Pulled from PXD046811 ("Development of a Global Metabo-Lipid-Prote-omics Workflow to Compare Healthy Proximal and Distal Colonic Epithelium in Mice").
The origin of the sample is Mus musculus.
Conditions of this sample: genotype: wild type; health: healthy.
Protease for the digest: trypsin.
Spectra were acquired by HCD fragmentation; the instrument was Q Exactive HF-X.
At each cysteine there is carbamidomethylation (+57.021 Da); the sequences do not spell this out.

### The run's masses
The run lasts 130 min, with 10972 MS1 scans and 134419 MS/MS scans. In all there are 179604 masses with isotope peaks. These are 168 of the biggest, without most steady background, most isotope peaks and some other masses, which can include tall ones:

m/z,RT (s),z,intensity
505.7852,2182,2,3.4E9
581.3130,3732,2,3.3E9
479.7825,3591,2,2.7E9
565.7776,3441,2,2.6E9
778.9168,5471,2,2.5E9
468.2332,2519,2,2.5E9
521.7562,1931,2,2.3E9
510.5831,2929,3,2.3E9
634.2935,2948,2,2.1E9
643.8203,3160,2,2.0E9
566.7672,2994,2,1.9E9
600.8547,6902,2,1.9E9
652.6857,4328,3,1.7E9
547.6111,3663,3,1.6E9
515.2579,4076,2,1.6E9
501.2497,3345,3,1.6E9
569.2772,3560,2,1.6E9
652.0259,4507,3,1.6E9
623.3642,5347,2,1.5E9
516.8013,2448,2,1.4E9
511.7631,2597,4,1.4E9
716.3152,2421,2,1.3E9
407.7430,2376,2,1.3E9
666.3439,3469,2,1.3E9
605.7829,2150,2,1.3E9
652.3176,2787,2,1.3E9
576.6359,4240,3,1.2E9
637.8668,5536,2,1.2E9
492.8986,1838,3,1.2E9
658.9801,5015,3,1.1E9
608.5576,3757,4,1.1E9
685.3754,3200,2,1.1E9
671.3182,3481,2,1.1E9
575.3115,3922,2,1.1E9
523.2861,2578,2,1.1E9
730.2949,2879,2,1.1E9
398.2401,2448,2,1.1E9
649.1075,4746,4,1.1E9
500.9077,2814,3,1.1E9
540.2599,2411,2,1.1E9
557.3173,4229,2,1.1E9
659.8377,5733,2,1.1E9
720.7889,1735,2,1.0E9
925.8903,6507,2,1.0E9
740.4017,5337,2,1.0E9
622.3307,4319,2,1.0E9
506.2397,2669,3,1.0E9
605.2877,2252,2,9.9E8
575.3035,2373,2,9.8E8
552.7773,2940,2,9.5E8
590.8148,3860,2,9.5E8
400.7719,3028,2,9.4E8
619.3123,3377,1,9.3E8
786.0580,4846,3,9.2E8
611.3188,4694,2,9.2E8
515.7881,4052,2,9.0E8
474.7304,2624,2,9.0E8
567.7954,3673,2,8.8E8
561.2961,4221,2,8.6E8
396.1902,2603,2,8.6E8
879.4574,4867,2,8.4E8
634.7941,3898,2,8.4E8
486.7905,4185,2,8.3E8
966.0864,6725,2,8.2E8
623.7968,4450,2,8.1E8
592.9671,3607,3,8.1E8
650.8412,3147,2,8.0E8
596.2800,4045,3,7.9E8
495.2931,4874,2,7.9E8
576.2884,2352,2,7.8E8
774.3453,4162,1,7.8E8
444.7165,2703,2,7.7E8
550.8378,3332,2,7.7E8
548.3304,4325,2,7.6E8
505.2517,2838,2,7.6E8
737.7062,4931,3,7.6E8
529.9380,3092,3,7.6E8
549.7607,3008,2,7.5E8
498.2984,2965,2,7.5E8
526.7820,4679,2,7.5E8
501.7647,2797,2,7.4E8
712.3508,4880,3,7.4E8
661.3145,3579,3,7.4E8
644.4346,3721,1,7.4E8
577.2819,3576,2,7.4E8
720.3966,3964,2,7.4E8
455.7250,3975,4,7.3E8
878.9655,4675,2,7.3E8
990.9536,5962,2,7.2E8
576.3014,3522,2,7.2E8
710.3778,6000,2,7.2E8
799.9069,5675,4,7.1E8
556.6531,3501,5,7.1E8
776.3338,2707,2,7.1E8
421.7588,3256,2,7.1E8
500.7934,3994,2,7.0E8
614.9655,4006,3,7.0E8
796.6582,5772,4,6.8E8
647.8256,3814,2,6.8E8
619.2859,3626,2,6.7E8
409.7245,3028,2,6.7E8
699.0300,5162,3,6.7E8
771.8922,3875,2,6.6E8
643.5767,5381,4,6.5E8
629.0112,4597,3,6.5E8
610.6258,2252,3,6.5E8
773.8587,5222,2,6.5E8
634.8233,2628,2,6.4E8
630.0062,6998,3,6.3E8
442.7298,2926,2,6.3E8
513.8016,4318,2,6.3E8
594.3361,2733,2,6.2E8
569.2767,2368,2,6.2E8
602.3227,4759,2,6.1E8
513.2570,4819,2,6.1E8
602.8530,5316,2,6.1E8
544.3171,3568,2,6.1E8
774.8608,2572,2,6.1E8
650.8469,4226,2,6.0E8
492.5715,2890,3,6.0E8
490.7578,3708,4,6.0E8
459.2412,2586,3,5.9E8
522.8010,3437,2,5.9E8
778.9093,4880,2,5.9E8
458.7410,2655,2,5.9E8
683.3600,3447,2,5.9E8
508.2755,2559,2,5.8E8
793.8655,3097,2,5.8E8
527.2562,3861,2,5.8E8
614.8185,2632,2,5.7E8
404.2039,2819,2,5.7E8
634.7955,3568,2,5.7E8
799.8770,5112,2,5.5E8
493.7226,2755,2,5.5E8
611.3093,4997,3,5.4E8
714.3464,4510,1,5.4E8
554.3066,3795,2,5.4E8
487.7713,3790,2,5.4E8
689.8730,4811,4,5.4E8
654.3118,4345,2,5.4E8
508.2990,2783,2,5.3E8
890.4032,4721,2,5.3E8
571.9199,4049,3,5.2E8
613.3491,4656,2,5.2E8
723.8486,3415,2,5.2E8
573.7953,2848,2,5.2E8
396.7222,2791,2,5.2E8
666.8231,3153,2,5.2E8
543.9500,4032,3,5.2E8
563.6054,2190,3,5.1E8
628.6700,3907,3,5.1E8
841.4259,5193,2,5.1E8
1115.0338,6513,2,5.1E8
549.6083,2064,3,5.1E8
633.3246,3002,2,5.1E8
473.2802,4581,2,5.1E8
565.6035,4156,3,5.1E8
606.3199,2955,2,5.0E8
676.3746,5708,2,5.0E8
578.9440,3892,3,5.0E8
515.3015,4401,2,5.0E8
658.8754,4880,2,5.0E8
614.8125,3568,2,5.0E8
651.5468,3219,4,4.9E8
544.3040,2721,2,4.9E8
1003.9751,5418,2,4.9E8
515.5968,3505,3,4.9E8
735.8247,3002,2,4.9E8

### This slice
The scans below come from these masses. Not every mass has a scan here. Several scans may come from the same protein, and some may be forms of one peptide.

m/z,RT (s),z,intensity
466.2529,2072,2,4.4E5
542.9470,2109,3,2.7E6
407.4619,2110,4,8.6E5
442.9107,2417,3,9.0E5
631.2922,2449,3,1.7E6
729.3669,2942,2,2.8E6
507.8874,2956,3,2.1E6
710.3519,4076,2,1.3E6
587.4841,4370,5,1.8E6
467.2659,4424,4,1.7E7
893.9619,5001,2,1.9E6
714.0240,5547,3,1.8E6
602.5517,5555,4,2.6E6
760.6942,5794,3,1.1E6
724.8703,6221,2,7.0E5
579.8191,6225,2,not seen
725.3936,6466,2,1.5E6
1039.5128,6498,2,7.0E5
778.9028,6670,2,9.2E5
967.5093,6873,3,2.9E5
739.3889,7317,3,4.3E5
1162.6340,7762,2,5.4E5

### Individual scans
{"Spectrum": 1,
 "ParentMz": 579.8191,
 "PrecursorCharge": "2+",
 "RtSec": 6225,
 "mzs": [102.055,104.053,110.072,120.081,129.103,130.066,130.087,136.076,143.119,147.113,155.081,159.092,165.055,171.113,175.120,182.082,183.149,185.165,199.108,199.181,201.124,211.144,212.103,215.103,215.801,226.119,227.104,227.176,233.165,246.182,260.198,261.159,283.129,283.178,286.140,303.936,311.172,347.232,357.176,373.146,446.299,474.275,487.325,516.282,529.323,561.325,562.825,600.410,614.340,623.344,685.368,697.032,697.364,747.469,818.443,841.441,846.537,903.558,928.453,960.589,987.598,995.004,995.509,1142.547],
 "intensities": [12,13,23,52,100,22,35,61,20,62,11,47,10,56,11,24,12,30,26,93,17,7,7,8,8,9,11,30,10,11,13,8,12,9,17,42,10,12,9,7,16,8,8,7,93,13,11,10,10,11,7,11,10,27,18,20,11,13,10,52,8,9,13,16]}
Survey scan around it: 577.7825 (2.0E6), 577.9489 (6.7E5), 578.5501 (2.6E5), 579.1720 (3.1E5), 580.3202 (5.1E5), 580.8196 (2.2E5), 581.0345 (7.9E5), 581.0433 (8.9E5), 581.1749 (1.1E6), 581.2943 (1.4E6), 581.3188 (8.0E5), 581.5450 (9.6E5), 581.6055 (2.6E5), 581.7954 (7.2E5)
Candidate peptides: unassigned

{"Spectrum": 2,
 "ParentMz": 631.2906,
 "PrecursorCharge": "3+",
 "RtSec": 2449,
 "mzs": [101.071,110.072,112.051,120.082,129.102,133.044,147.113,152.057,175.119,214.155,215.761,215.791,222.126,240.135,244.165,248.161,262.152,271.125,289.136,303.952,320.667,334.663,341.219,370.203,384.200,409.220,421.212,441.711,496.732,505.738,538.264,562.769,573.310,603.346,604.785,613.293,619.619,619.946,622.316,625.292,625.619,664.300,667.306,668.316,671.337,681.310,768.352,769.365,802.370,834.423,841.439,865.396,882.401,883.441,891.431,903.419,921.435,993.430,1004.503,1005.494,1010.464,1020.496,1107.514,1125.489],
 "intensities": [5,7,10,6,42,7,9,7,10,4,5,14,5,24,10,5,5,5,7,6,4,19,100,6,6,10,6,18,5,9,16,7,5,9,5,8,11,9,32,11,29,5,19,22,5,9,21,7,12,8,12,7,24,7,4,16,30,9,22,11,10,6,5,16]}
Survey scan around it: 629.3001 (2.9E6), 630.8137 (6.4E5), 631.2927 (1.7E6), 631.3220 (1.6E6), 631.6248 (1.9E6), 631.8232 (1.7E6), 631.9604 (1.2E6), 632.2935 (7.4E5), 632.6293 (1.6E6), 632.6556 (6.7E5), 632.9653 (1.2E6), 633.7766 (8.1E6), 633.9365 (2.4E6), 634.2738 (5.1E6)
Candidate peptides:
1) CKIEHVDQNTEEFSR	0.99
Source protein: Protein mono-ADP-ribosyltransferase PARP4 (Parp4, E9PYK3)
Explained peaks:
| m/z | ion |
|---|---|
| 625.619 | prec-NH3(3+) |
| 882.401 | b7 |
| 668.316 | b5 |
| 768.352 | y6 |
| 334.663 | b5(2+) |
| 667.306 | y5 |
| 441.711 | b7(2+) |
| 538.264 | y4 |
| 1125.489 | y9 |
| 802.370 | y13(2+) |
| 625.292 | prec-H2O(3+) |
| 175.119 | y1 |
| 409.220 | y3 |
| 1010.464 | b8 |
| 505.738 | b8(2+) |
| 993.430 | b8-NH3 |
| 681.310 | y11(2+) |
| 613.293 | b10(2+) |
| 110.072 | H immonium |
| 865.396 | b7-NH3 |
| 133.044 | a1 |
| 289.136 | b2 |
| 562.769 | b9(2+) |
| 384.200 | b6(2+) |
| 120.082 | F immonium |
| 271.125 | b2-H2O |
| 496.732 | b8-H2O(2+) |
| 101.071 | Q immonium |
| 262.152 | y2 |
Likely interfering peptide: EKYGINTDPPK, charge 2, m/z 631.33; its peaks: y1 147.113, y2 244.165, y3 341.219, b3 421.212, y6 671.337, y8 841.439, b8 921.435, y9 1004.503

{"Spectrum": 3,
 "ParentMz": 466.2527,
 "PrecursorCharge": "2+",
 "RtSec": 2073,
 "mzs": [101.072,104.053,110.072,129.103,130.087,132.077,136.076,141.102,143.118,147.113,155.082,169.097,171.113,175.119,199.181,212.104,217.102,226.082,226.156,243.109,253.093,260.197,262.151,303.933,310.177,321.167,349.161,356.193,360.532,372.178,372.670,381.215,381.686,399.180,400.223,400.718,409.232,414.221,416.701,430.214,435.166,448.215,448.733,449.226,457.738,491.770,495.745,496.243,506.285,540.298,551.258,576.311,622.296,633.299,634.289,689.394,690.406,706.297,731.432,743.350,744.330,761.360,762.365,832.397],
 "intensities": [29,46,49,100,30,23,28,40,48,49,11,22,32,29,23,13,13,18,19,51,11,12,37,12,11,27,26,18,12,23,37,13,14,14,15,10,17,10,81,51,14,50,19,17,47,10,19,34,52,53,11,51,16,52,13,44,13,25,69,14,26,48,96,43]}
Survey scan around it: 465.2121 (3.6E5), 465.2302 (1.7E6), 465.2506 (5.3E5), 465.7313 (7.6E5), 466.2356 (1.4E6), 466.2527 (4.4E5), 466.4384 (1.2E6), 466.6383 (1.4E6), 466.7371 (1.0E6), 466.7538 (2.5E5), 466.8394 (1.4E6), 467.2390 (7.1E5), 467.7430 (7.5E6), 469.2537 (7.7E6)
Candidate peptides:
1) NQLKGESR	0.99
Source protein: MICOS complex subunit Mic60 (Immt, Q8CAQ8)
Explained peaks:
| m/z | ion |
|---|---|
| 243.109 | b2 |
| 576.311 | y5 |
| 448.215 | y4 |
| 457.738 | prec-NH3(2+) |
| 689.394 | y6 |
| 262.151 | y2 |
| 175.119 | y1 |
| 101.072 | Q immonium |
| 356.193 | b3 |
| 226.082 | b2-NH3 |
| 409.232 | y7(2+) |
| 400.223 | y7-H2O(2+) |
| 400.718 | y7-NH3(2+) |

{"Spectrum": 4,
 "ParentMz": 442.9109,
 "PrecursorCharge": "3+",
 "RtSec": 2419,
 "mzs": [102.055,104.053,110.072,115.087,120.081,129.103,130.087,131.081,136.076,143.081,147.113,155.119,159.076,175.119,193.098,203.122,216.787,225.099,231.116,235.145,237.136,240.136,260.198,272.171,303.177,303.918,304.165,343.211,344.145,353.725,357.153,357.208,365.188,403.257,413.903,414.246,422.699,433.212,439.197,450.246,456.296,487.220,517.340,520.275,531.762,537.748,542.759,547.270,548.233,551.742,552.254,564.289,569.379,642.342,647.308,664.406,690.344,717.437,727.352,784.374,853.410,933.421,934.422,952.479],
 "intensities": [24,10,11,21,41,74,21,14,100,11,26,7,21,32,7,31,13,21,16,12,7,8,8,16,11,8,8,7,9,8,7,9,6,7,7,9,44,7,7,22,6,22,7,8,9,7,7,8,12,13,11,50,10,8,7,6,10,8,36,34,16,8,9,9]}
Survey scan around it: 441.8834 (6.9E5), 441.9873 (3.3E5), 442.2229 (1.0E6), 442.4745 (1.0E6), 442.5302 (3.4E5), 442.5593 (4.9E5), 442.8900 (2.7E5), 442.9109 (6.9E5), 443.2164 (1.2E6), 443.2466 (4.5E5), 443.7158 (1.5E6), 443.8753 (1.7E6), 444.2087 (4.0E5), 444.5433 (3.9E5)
Candidate peptides:
1) SHQEKPNFVIK	0.90
Source protein: Histidine--tRNA ligase, mitochondrial (Hars2, Q99KK9)
Explained peaks:
| m/z | ion |
|---|---|
| 129.103 | y1-H2O |
| 120.081 | F immonium |
| 147.113 | y1 |
| 102.055 | E immonium |
| 225.099 | b2 |
| 130.087 | y1-NH3 |
| 110.072 | H immonium |
| 717.437 | y6 |
| 260.198 | y2 |
Likely interfering peptide: TGYNFQR, charge 2, m/z 443.22; its peaks: b2 159.076, y1 175.119, y2 303.177, y3 450.246, y4 564.289, y5 727.352, y6 784.374

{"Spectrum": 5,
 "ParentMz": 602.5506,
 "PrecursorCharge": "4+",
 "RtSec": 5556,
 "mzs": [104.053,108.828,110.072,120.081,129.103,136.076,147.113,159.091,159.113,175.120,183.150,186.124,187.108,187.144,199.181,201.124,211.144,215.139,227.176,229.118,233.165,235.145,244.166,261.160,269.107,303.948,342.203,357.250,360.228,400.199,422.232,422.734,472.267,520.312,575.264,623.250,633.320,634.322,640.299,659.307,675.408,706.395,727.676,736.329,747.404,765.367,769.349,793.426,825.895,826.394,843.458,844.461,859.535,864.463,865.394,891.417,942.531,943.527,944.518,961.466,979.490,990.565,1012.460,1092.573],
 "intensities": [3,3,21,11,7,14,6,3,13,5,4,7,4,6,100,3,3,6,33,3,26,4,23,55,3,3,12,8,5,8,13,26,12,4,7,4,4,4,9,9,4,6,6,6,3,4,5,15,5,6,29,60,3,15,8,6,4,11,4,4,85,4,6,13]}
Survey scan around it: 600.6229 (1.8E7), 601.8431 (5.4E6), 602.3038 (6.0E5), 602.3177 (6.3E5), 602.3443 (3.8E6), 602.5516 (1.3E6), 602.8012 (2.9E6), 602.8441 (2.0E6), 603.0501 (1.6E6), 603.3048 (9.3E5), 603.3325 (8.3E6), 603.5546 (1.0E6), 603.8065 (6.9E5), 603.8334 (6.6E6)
Candidate peptides:
1) LLYVHMLGYPAHFGQMECLK	0.99
Source protein: AP-1 complex subunit gamma-like 2 (Ap1g2, O88512)
Explained peaks:
| m/z | ion |
|---|---|
| 199.181 | a2 |
| 227.176 | b2 |
| 110.072 | H immonium |
| 136.076 | Y immonium |
| 120.081 | F immonium |
| 659.307 | y11(2+) |
| 640.299 | y16(3+) |
| 400.199 | int YVH |
| 865.394 | y7 |
| 129.103 | y1-H2O |
| 575.264 | y9(2+) |
| 1012.460 | y8 |
| 147.113 | y1 |
| 727.676 | y18(3+) |
| 891.417 | y15(2+) |
| 826.394 | y14(2+) isotope |
| 769.349 | y13(2+) |
| 825.895 | y14(2+) |
| 765.367 | y19(3+) |
| 104.053 | M immonium |
Likely interfering peptide: FLVPIESIER, charge 2, m/z 601.84; its peaks: y1 175.120, b2 261.160, b3 360.228, y5 633.320, y7 843.458, y8 942.531

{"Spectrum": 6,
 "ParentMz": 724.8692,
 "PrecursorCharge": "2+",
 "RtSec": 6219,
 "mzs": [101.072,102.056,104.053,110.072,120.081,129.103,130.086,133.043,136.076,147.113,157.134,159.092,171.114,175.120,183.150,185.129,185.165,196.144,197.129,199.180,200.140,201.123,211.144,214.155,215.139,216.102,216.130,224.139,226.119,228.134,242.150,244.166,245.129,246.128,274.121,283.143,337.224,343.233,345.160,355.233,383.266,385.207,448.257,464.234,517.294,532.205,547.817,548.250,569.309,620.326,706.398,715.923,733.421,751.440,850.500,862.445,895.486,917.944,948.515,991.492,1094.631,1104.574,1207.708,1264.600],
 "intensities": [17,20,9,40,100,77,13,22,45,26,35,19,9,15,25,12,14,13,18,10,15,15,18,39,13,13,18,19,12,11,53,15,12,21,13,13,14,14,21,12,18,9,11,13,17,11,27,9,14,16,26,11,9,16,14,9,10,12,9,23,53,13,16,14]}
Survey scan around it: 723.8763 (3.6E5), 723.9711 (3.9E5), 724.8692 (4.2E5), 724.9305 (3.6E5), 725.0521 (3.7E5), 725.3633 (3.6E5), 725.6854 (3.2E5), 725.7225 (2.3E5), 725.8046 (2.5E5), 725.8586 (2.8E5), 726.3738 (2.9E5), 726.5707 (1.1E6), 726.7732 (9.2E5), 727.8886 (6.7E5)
Candidate peptides:
1) AICIEEIGVWMK	0.99
Source protein: Cohesin subunit SA-1 (Stag1, Q9D3E6)
Explained peaks:
| m/z | ion |
|---|---|
| 129.103 | y1-H2O |
| 157.134 | a2 |
| 147.113 | y1 |
| 991.492 | y8 |
| 133.043 | C(cam) immonium |
| 345.160 | b3 |
| 102.056 | E immonium |
| 159.092 | W immonium |
| 620.326 | y5 |
| 1264.600 | y10 |
| 464.234 | y3 |
| 130.086 | y1-NH3 |
| 1104.574 | y9 |
| 185.129 | b2 |
| 862.445 | y7 |
| 104.053 | M immonium |
Likely interfering peptide: QILPFVYQTIVK, charge 2, m/z 724.93; its peaks: b2 242.150, b3 355.233, y6 751.440, y7 850.500, y9 1094.631, y10 1207.708

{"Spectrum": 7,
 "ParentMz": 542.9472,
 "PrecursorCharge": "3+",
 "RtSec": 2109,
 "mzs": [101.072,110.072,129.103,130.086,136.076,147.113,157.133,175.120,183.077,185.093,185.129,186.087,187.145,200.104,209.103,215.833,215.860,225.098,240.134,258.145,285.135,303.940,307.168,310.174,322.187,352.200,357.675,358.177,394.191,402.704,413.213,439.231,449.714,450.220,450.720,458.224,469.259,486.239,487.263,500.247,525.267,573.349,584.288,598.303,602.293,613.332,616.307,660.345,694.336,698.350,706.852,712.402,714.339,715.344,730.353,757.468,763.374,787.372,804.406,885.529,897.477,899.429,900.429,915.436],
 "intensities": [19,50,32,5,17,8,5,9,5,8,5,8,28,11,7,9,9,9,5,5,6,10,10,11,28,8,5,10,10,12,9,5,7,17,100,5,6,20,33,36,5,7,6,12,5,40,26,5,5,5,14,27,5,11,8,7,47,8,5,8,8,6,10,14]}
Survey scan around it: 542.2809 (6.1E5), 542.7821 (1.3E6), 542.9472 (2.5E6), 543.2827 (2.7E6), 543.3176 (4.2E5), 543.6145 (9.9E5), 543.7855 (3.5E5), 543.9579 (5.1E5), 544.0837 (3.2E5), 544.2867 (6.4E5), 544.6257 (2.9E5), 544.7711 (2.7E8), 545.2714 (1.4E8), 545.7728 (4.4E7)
Candidate peptides:
1) TIHSYQGQVISHEK	0.99
Source protein: Melanoma inhibitory activity protein 2 (Mia2, Q91ZV0)
Explained peaks:
| m/z | ion |
|---|---|
| 110.072 | H immonium |
| 613.332 | y5 |
| 500.247 | y4 |
| 129.103 | y1-H2O |
| 187.145 | a2 |
| 712.402 | y6 |
| 101.072 | Q immonium |
| 136.076 | Y immonium |
| 706.852 | y12(2+) |
| 915.436 | b8 |
| 394.191 | b7(2+) |
| 307.168 | y5(2+) |
| 413.213 | y3 |
| 897.477 | y8 |
| 352.200 | b3 |
| 787.372 | b7 |
| 147.113 | y1 |
| 730.353 | b6 |
| 449.714 | b8-NH3(2+) |
| 584.288 | b5-H2O |
| 130.086 | y1-NH3 |
| 258.145 | y2-H2O |
| 602.293 | b5 |
| 439.231 | b4 |
| 458.224 | b8(2+) |
Likely interfering peptide: LAHFEPSQR, charge 2, m/z 542.78; its peaks: y1 175.120, b2 185.129, b3 322.187, b4 469.259, y4 487.263, b5 598.303, y5 616.307, y6 763.374, y7 900.429

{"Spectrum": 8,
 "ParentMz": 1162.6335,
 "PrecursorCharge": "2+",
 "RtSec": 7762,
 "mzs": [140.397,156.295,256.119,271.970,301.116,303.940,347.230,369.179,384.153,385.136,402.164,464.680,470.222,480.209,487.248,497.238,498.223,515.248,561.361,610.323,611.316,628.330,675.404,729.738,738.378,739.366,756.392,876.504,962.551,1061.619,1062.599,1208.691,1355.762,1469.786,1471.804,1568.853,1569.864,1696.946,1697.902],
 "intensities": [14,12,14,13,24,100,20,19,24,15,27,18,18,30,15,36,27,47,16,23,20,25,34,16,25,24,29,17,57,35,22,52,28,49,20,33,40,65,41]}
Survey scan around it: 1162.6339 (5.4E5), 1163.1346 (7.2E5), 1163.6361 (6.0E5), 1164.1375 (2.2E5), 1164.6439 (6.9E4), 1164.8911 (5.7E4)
Candidate peptides:
1) NGETLLGAVNFFVSSINTLVTK	0.99
Source protein: Arfaptin-2 (Arfip2, Q8K221)
Explained peaks:
| m/z | ion |
|---|---|
| 1696.946 | y16 |
| 962.551 | y9 |
| 1208.691 | y11 |
| 1469.786 | y13 |
| 515.248 | b5 |
| 1569.864 | y14 isotope |
| 497.238 | b5-H2O |
| 1061.619 | y10 |
| 675.404 | y6 |
| 1568.853 | y14 |
| 756.392 | b8 |
| 1355.762 | y12 |
| 402.164 | b4 |
| 498.223 | b5-NH3 |
| 628.330 | b6 |
| 738.378 | b8-H2O |
| 301.116 | b3 |
| 739.366 | b8-NH3 |
| 384.153 | b4-H2O |
| 610.323 | b6-H2O |
| 347.230 | y3 |
| 561.361 | y5 |
| 487.248 | a5 |
| 385.136 | b4-NH3 |

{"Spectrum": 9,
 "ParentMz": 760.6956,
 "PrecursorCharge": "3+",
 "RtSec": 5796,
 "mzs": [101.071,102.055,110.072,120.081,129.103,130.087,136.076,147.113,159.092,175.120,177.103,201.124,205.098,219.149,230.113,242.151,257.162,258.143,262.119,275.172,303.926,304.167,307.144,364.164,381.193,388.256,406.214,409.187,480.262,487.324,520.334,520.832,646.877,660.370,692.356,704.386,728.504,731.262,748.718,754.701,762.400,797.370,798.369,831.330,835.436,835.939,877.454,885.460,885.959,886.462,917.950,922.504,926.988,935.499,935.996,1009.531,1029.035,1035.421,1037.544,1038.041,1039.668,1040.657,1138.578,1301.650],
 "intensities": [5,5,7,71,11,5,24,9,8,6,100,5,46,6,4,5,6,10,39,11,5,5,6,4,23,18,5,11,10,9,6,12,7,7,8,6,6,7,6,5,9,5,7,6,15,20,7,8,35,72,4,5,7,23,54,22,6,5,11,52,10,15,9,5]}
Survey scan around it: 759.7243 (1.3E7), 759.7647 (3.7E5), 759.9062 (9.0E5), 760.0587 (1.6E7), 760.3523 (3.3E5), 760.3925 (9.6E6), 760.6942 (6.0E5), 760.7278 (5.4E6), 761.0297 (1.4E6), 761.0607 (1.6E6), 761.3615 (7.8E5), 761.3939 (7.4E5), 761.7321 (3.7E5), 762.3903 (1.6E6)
Candidate peptides:
1) QTSEGAIEYYESYVEDLKR	0.90
Source protein: Protein mono-ADP-ribosyltransferase PARP4 (Parp4, E9PYK3)
Explained peaks:
| m/z | ion |
|---|---|
| 136.076 | Y immonium |
| 1009.531 | y8 |
| 1138.578 | y9 |
| 798.369 | b8-H2O |
| 660.370 | y5 |
| 175.120 | y1 |
| 257.162 | y4-H2O(2+) |
| 797.370 | y12(2+) |
| 922.504 | y7 |
| 102.055 | E immonium |
| 1301.650 | y10 |
| 754.701 | prec-H2O(3+) |
| 101.071 | a1 |
| 230.113 | b2 |
| 917.950 | y15(2+) |

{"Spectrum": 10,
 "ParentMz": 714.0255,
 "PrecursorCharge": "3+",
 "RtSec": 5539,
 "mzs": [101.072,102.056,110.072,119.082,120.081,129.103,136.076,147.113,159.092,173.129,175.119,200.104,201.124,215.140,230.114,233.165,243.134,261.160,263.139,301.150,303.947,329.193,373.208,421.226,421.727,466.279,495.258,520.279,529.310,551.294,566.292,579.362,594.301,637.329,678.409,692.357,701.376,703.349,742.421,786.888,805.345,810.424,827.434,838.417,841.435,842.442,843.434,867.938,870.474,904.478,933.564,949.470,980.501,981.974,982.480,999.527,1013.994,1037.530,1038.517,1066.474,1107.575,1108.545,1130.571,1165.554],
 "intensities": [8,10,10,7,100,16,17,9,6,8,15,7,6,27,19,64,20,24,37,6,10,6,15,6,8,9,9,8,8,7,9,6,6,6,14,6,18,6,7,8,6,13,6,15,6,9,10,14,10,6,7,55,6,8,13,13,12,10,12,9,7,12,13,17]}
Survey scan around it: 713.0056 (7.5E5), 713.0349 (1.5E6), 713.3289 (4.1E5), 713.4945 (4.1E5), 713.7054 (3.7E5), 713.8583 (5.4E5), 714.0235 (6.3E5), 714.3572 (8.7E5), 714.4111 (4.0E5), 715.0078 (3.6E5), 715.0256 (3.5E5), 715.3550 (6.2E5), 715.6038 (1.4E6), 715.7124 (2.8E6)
Candidate peptides:
1) LEYDAYRTDLEELSLGPR	0.90
Source protein: Arfaptin-2 (Arfip2, Q8K221)
Explained peaks:
| m/z | ion |
|---|---|
| 949.470 | y16(2+) |
| 215.140 | a2 |
| 243.134 | b2 |
| 136.076 | Y immonium |
| 175.119 | y1 |
| 867.938 | y15(2+) |
| 810.424 | y14(2+) |
| 1013.994 | y17(2+) |
| 102.056 | E immonium |
| 529.310 | y5 |
| 329.193 | y3 |

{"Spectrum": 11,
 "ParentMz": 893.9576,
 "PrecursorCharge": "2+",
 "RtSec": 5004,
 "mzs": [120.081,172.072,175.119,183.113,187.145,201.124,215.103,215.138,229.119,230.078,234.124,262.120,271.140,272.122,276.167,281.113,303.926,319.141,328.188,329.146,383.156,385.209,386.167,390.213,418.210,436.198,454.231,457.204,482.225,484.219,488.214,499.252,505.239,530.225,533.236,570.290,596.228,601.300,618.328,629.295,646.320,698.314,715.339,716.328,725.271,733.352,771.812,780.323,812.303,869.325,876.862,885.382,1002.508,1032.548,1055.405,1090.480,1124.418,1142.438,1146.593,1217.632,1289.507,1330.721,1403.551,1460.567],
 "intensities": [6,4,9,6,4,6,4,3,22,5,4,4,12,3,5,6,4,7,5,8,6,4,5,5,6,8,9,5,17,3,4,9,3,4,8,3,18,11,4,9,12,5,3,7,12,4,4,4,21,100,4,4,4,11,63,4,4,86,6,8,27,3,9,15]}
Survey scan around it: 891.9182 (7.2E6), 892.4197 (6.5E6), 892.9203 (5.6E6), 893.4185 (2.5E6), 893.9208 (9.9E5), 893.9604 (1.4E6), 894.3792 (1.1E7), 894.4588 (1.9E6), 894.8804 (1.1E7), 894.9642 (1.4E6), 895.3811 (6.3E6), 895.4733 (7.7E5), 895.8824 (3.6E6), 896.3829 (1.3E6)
Candidate peptides:
1) NDVQIANPAFIQDSVR	0.90
Source protein: Protein mono-ADP-ribosyltransferase PARP4 (Parp4, E9PYK3)
Explained peaks:
| m/z | ion |
|---|---|
| 1032.548 | y9 |
| 175.119 | y1 |
| 1217.632 | y11 |
| 329.146 | b3 |
| 1146.593 | y10 |
| 120.081 | F immonium |
| 457.204 | b4 |
| 230.078 | b2 |
| 570.290 | b5 |
| 1330.721 | y12 |
Likely interfering peptide: LDVGNFSWGSECCTR, charge 2, m/z 894.38; its peaks: b2 229.119, y2 276.167, b3 328.188, b4 385.209, y3 436.198, b5 499.252, y4 596.228, b6 646.320, y5 725.271, b7 733.352, y6 812.303, y7 869.325, y8 1055.405, y9 1142.438, y10 1289.507, y11 1403.551, y12 1460.567

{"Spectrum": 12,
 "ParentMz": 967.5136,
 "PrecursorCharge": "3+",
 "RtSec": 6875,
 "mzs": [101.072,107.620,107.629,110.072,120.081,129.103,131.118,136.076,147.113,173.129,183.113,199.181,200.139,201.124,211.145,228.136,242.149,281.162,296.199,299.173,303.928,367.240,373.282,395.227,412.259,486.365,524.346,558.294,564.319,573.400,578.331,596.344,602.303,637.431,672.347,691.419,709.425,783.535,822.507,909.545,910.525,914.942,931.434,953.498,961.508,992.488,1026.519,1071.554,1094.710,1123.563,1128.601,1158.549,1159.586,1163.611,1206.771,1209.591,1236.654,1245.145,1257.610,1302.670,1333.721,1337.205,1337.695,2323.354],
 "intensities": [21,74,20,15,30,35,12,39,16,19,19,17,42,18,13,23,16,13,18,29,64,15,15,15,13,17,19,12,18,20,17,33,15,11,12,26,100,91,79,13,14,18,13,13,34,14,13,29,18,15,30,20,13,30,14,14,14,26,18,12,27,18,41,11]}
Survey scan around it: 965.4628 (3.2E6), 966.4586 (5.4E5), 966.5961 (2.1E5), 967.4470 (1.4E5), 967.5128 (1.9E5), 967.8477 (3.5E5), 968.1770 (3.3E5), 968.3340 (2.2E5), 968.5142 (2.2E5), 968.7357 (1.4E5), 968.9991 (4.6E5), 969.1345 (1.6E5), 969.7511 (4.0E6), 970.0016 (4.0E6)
Candidate peptides:
1) QVALYALSLLGEEQKVNIMQFGTGYK	0.90
Source protein: Protein mono-ADP-ribosyltransferase PARP4 (Parp4, E9PYK3)
Explained peaks:
| m/z | ion |
|---|---|
| 200.139 | a2 |
| 1337.695 | y24(2+) isotope |
| 136.076 | Y immonium |
| 129.103 | y1-H2O |
| 961.508 | prec-H2O(3+) |
| 1163.611 | y21(2+) |
| 120.081 | F immonium |
| 1071.554 | y19(2+) |
| 299.173 | b3 |
| 1245.145 | y22(2+) |
| 228.136 | b2 |
| 101.072 | a1 |
| 1158.549 | y10 |
| 914.942 | y16(2+) |
| 1257.610 | y11 |
| 1337.205 | y24(2+) |
| 147.113 | y1 |
| 395.227 | b4-NH3 |
| 931.434 | y8 |
| 281.162 | b3-H2O |
| 412.259 | b4 |
| 1026.519 | y9-H2O |
| 558.294 | b5-NH3 |
| 672.347 | y6 |

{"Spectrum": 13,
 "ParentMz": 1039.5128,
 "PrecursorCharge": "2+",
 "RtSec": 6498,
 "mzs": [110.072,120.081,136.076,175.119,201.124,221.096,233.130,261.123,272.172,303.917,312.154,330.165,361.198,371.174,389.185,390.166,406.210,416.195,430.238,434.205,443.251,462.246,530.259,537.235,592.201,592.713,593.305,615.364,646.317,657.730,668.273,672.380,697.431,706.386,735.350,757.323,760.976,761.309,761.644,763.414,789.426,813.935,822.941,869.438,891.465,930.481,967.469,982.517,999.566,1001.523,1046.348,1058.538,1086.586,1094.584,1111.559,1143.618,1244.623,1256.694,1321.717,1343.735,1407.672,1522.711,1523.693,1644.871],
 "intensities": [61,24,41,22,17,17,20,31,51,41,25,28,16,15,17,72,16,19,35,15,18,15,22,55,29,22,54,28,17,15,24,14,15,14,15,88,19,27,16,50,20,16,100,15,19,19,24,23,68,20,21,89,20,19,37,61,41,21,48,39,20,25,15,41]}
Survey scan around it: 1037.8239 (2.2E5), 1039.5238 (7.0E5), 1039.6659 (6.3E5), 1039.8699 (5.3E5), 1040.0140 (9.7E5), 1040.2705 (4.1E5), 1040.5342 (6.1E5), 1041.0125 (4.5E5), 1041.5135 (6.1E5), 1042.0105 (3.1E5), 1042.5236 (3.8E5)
Candidate peptides:
1) VTEILDYWGANSGPLTWR	0.90
Source protein: Conserved oligomeric Golgi complex subunit 4 (Cog4, Q8R1U1)
Explained peaks:
| m/z | ion |
|---|---|
| 1058.538 | y10 |
| 136.076 | Y immonium |
| 1244.623 | y11 |
| 330.165 | b3 |
| 1522.711 | y13 |
| 312.154 | b3-H2O |
| 175.119 | y1 |
| 1407.672 | y12 |
| 1001.523 | y9 |
| 930.481 | y8 |
| 443.251 | b4 |
| 201.124 | b2 |
| 361.198 | y2 |
| 462.246 | y3 |
| 672.380 | y5 |
Likely interfering peptide: TFGGAPGFSLGSPLSSPVFPR, charge 2, m/z 1039.53; its peaks: y2 272.172, b5 434.205, y5 615.364, b8 735.350, y7 789.426, y9 999.566, y11 1143.618, y12 1256.694, y13 1343.735, y16 1644.871

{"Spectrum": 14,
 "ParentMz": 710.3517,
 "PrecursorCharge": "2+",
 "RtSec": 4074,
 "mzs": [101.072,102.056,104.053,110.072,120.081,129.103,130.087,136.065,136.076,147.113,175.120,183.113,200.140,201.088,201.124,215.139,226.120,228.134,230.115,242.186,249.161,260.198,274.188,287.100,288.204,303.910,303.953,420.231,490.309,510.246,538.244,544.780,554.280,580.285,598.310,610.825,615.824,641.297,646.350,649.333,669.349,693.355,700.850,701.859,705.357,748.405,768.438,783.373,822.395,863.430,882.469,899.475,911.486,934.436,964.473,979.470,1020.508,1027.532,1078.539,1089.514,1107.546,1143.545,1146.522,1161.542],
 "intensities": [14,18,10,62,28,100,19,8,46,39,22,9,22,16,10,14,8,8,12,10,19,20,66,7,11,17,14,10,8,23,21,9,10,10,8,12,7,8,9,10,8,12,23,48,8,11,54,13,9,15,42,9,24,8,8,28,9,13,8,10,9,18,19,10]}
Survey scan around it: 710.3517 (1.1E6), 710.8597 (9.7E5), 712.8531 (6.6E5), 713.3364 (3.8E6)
Candidate peptides:
1) LYDEMPPSALQR	0.30
2) TNANHSNNHRVR	0.20
Source protein: Plakophilin-3 (Pkp3, Q9QY23), if the peptide is right
Explained peaks for the first candidate:
| m/z | ion |
|---|---|
| 768.438 | y7 |
| 136.076 | Y immonium |
| 175.120 | y1 |
| 249.161 | a2 |
| 102.056 | E immonium |
| 1143.545 | y10 |
| 101.072 | Q immonium |
| 104.053 | M immonium |
| 899.475 | y8 |

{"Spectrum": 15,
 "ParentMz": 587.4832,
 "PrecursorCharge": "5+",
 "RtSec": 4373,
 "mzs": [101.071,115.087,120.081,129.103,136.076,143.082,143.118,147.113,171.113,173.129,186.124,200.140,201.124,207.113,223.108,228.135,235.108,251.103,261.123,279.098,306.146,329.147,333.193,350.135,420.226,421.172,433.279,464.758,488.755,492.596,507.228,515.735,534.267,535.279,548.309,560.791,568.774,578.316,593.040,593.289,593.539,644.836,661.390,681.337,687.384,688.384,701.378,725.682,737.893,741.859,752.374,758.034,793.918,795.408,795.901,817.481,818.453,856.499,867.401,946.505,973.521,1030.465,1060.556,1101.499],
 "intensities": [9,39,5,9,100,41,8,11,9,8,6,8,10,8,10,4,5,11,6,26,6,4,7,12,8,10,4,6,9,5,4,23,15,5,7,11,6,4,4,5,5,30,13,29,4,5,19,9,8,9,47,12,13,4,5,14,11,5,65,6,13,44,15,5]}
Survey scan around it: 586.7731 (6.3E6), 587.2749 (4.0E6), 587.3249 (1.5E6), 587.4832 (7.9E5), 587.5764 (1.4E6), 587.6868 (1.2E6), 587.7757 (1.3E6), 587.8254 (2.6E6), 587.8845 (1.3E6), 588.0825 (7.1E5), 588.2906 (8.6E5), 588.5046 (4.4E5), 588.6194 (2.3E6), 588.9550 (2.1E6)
Candidate peptides:
1) SYNVTPPPIEESHPYFHEIYSDRR	0.60
Source protein: Bisphosphoglycerate mutase (Bpgm, P15327), if the peptide is right
Explained peaks:
| m/z | ion |
|---|---|
| 136.076 | Y immonium |
| 1030.465 | y16-H2O(2+) |
| 758.034 | y18(3+) |
| 251.103 | b2 |
| 223.108 | a2 |
| 725.682 | y17(3+) |
| 741.859 | y11(2+) |
| 120.081 | F immonium |
Likely interfering peptide: AAYDAFNSWK, charge 2, m/z 586.77; its peaks: b2 143.082, y1 147.113, b3 306.146, y2 333.193, y3 420.226, b4 421.172, y4 534.267, y5 681.337, y6 752.374, y7 867.401, y9 1101.499

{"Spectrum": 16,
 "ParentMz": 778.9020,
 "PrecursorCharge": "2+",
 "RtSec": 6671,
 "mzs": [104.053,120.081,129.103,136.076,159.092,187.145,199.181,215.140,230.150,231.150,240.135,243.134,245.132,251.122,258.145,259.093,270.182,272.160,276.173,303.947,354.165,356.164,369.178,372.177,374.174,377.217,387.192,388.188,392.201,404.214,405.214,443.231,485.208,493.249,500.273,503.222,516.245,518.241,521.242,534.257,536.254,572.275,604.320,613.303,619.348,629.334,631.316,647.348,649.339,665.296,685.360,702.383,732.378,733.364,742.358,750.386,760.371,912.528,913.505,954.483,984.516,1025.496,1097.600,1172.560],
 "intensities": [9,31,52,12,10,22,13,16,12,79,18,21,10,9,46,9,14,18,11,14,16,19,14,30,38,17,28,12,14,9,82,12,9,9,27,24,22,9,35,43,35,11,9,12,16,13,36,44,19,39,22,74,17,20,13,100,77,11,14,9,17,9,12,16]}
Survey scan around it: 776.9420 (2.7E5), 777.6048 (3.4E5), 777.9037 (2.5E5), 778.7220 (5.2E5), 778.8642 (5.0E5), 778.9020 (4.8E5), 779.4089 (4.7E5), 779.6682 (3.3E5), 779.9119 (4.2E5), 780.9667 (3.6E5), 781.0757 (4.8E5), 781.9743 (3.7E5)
Candidate peptides:
1) TLGIFANCIFCLK	0.90
Source protein: Protein mono-ADP-ribosyltransferase PARP4 (Parp4, E9PYK3)
Explained peaks:
| m/z | ion |
|---|---|
| 129.103 | y1-H2O |
| 120.081 | F immonium |
| 187.145 | a2 |
| 272.160 | b3 |
| 1172.560 | y9 |
| 215.140 | b2 |
| 1025.496 | y8 |

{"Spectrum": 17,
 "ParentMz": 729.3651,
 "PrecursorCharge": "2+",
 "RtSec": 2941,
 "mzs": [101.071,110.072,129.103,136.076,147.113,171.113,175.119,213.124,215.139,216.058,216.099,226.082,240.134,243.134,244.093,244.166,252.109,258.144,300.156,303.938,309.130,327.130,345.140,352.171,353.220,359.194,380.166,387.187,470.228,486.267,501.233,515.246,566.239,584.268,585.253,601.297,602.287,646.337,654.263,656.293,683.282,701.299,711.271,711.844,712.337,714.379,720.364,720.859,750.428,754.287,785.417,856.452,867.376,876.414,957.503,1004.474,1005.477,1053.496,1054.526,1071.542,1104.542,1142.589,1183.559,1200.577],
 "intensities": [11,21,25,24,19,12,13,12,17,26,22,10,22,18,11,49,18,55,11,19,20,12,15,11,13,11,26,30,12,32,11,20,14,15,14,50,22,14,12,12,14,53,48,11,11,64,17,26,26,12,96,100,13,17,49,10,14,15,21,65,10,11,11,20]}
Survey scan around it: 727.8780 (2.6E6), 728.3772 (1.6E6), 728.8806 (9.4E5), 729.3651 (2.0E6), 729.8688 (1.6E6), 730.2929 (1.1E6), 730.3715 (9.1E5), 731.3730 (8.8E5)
Candidate peptides:
1) SGLENTAALDNQPK	0.99
Source protein: Melanoma inhibitory activity protein 2 (Mia2, Q91ZV0)
Explained peaks:
| m/z | ion |
|---|---|
| 856.452 | y8 |
| 785.417 | y7 |
| 1071.542 | y10 |
| 714.379 | y6 |
| 258.144 | b3 |
| 601.297 | y5 |
| 244.166 | y2 |
| 957.503 | y9 |
| 486.267 | y4 |
| 387.187 | b4 |
| 720.859 | prec-NH3(2+) |
| 129.103 | y1-H2O |
| 216.099 | int NT |
| 240.134 | b3-H2O |
| 1054.526 | y10-NH3 |
| 1200.577 | y11 |
| 147.113 | y1 |
| 243.134 | int LE |
| 215.139 | int LE-CO |
| 720.364 | prec-H2O(2+) |
| 345.140 | int ENT |
| 584.268 | b6-H2O |
| 585.253 | b6-NH3 |
| 327.130 | int ENT-H2O |
| 656.293 | b7-NH3 |
| 171.113 | int GL |
| 244.093 | int EN |
| 501.233 | b5 |
| 1183.559 | y11-NH3 |
| 359.194 | a4 |
| 300.156 | int GLE |
| 101.071 | Q immonium |
| 226.082 | int EN-H2O |

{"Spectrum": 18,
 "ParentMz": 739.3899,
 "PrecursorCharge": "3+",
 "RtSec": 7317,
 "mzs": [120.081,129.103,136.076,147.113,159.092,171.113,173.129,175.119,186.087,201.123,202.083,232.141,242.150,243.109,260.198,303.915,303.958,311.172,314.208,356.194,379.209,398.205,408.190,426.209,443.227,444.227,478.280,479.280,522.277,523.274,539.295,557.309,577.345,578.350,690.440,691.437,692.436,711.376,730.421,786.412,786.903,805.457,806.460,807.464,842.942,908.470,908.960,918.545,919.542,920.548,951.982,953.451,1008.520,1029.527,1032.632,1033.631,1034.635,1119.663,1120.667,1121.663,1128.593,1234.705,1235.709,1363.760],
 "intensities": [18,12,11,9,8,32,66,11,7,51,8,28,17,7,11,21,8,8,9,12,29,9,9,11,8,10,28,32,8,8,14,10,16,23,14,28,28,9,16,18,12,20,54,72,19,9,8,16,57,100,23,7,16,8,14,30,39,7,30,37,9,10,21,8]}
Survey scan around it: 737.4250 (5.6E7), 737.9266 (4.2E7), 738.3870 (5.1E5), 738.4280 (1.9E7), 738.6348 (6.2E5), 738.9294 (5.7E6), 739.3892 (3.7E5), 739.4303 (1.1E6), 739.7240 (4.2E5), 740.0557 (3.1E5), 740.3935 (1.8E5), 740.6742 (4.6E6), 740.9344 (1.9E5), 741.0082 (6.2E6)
Candidate peptides:
1) SLLSMLSDLQVYKDSFELK	0.99
Source protein: Cullin-4A (Cul4a, Q3TCH7)
Explained peaks:
| m/z | ion |
|---|---|
| 173.129 | a2 |
| 201.123 | b2 |
| 951.982 | y16(2+) |
| 842.942 | y14(2+) |
| 120.081 | F immonium |
| 786.412 | y13(2+) |
| 1008.520 | y17(2+) |
| 129.103 | y1-H2O |
| 260.198 | y2 |
| 136.076 | Y immonium |
| 314.208 | b3 |
| 147.113 | y1 |
| 908.470 | y15(2+) |
| 1128.593 | y9 |
| 1029.527 | y8 |

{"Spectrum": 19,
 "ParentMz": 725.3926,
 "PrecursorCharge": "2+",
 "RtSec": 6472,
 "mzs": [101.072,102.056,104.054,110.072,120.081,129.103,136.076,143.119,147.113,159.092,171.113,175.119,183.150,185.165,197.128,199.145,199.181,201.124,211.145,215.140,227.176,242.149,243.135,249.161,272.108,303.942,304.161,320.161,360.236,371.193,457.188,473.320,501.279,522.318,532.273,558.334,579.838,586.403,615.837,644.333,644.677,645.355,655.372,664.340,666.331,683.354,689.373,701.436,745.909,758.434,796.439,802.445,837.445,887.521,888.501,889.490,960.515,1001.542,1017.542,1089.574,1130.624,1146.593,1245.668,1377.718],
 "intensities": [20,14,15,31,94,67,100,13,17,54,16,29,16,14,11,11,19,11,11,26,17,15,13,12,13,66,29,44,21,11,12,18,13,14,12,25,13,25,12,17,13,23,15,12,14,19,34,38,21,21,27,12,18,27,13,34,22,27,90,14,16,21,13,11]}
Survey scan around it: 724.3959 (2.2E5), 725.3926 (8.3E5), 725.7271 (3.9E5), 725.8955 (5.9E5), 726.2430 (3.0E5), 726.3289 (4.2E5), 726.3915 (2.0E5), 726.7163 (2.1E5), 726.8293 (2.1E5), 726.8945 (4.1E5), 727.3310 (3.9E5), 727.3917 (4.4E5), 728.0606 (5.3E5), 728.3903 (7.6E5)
Candidate peptides:
1) VGYLGAMLLLDER	0.99
Source protein: AP-1 complex subunit gamma-like 2 (Ap1g2, O88512)
Explained peaks:
| m/z | ion |
|---|---|
| 136.076 | Y immonium |
| 1017.542 | y9 |
| 129.103 | a2 |
| 320.161 | b3 |
| 175.119 | y1 |
| 304.161 | y2 |
| 645.355 | y5 |
| 960.515 | y8 |
| 758.434 | y6 |
| 1130.624 | y10 |
| 104.054 | M immonium |
| 242.149 | int LGA |
| 102.056 | E immonium |
| 532.273 | y4 |

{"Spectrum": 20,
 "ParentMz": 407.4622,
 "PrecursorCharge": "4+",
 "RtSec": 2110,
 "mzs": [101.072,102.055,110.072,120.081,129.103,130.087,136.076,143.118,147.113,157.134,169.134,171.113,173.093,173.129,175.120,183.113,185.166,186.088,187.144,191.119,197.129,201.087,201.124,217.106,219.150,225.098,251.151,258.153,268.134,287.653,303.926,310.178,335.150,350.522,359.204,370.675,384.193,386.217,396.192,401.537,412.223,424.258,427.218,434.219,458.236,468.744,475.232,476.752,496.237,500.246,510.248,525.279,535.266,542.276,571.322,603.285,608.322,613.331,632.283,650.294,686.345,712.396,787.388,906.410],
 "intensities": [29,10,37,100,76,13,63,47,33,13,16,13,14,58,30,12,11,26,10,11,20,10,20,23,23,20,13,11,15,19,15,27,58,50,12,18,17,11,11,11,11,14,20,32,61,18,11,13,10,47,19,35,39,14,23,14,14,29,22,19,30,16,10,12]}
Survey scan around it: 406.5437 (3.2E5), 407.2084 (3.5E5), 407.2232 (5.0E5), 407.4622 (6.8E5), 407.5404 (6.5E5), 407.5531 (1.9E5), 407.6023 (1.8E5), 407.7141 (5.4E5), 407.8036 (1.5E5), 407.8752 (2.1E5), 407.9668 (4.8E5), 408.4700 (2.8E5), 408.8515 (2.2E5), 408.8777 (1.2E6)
The same neutral mass as scan 7, in a different charge state and at about the same time. Shared peaks include that scan's y1, y4, y5 and y6.
Candidate peptides:
1) TIHSYQGQVISHEK	0.90
Source protein: Melanoma inhibitory activity protein 2 (Mia2, Q91ZV0)
Explained peaks:
| m/z | ion |
|---|---|
| 129.103 | y1-H2O |
| 136.076 | Y immonium |
| 500.246 | y4 |
| 110.072 | H immonium |
| 147.113 | y1 |
| 613.331 | y5 |
| 101.072 | Q immonium |
| 197.129 | b2-H2O |
| 712.396 | y6 |
| 130.087 | y1-NH3 |
| 396.192 | y3-NH3 |
| 412.223 | y7-NH3(2+) |
| 187.144 | a2 |
| 102.055 | E immonium |
Likely interfering peptide: TRAELDTVCR, charge 3, m/z 407.54; its peaks: y1 175.120, y2 335.150, y3 434.219, b4 458.236, y4 535.266, b5 571.322, y5 650.294, b6 686.345

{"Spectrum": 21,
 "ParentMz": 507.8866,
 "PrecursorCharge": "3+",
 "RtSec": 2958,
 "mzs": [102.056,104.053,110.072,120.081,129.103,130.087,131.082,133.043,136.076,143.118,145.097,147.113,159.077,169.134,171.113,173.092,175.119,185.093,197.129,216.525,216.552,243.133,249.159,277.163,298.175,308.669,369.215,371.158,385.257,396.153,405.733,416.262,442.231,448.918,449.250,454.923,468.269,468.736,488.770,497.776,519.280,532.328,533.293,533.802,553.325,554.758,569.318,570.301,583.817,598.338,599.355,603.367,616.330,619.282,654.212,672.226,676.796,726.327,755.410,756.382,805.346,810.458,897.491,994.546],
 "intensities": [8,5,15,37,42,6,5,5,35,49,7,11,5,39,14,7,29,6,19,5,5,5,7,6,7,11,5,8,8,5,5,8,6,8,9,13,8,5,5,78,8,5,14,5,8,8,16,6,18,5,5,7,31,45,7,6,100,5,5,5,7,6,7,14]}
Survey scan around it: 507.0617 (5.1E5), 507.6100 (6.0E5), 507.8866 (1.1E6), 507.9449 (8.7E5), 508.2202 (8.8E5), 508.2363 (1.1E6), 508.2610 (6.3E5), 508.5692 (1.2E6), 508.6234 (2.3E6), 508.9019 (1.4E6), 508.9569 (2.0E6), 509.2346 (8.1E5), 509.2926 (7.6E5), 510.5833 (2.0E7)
Candidate peptides:
1) ENHMCFSPGSEVK	0.90
Source protein: Galectin-2 (Lgals2, Q9CQW5)
Explained peaks:
| m/z | ion |
|---|---|
| 129.103 | y1-H2O |
| 120.081 | F immonium |
| 616.330 | y6 |
| 110.072 | H immonium |
| 308.669 | y6(2+) |
| 147.113 | y1 |
| 102.056 | a1 |
| 519.280 | y5 |
| 654.212 | b5-H2O |
| 672.226 | b5 |
| 130.087 | y1-NH3 |
| 104.053 | M immonium |
| 133.043 | C(cam) immonium |
Likely interfering peptide: ASPVTAPSSGLHAAVR, charge 3, m/z 507.61; its peaks: b2 159.077, y1 175.119, y4 416.262, y5 553.325, y8 810.458, y9 897.491, y10 994.546

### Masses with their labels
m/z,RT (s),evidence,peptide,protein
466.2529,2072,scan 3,NQLKGESR,Immt
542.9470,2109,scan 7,TIHSYQGQVISHEK,Mia2
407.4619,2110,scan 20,TIHSYQGQVISHEK,Mia2
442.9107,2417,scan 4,SHQEKPNFVIK,Hars2
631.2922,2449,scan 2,CKIEHVDQNTEEFSR,Parp4
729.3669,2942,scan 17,SGLENTAALDNQPK,Mia2
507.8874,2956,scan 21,ENHMCFSPGSEVK,Lgals2
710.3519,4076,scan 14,LYDEMPPSALQR (only a guess),"Pkp3, if the peptide is right"
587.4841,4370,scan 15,SYNVTPPPIEESHPYFHEIYSDRR (uncertain),"Bpgm, if the peptide is right"
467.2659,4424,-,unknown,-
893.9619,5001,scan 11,NDVQIANPAFIQDSVR,Parp4
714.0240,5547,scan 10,LEYDAYRTDLEELSLGPR,Arfip2
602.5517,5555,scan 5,LLYVHMLGYPAHFGQMECLK,Ap1g2
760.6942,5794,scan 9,QTSEGAIEYYESYVEDLKR,Parp4
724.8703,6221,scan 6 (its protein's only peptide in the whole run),AICIEEIGVWMK,Stag1 (rests on one peptide)
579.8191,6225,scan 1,unknown,-
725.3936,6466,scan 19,VGYLGAMLLLDER,Ap1g2
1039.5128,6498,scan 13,VTEILDYWGANSGPLTWR,Cog4
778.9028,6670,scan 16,TLGIFANCIFCLK,Parp4
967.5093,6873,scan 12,QVALYALSLLGEEQKVNIMQFGTGYK,Parp4
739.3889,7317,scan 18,SLLSMLSDLQVYKDSFELK,Cul4a
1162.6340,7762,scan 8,NGETLLGAVNFFVSSINTLVTK,Arfip2

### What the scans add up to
- Scans 2, 9, 11, 12 and 16: 5 peptides of Protein mono-ADP-ribosyltransferase PARP4 (Parp4, E9PYK3). These scans cover residues 2-14, 67-82, 199-217, 373-387 and 890-915 of its 1969 residues.
- Scans 5 and 19: 2 peptides of AP-1 complex subunit gamma-like 2 (Ap1g2, O88512). These scans cover residues 54-73 and 85-97 of its 791 residues.
- Scans 7, 17 and 20: 2 peptides of Melanoma inhibitory activity protein 2 (Mia2, Q91ZV0). These scans cover residues 892-905 and 1040-1053 of its 1396 residues.
- Scans 8 and 10: 2 peptides of Arfaptin-2 (Arfip2, Q8K221). These scans cover residues 195-216 and 233-250 of its 341 residues.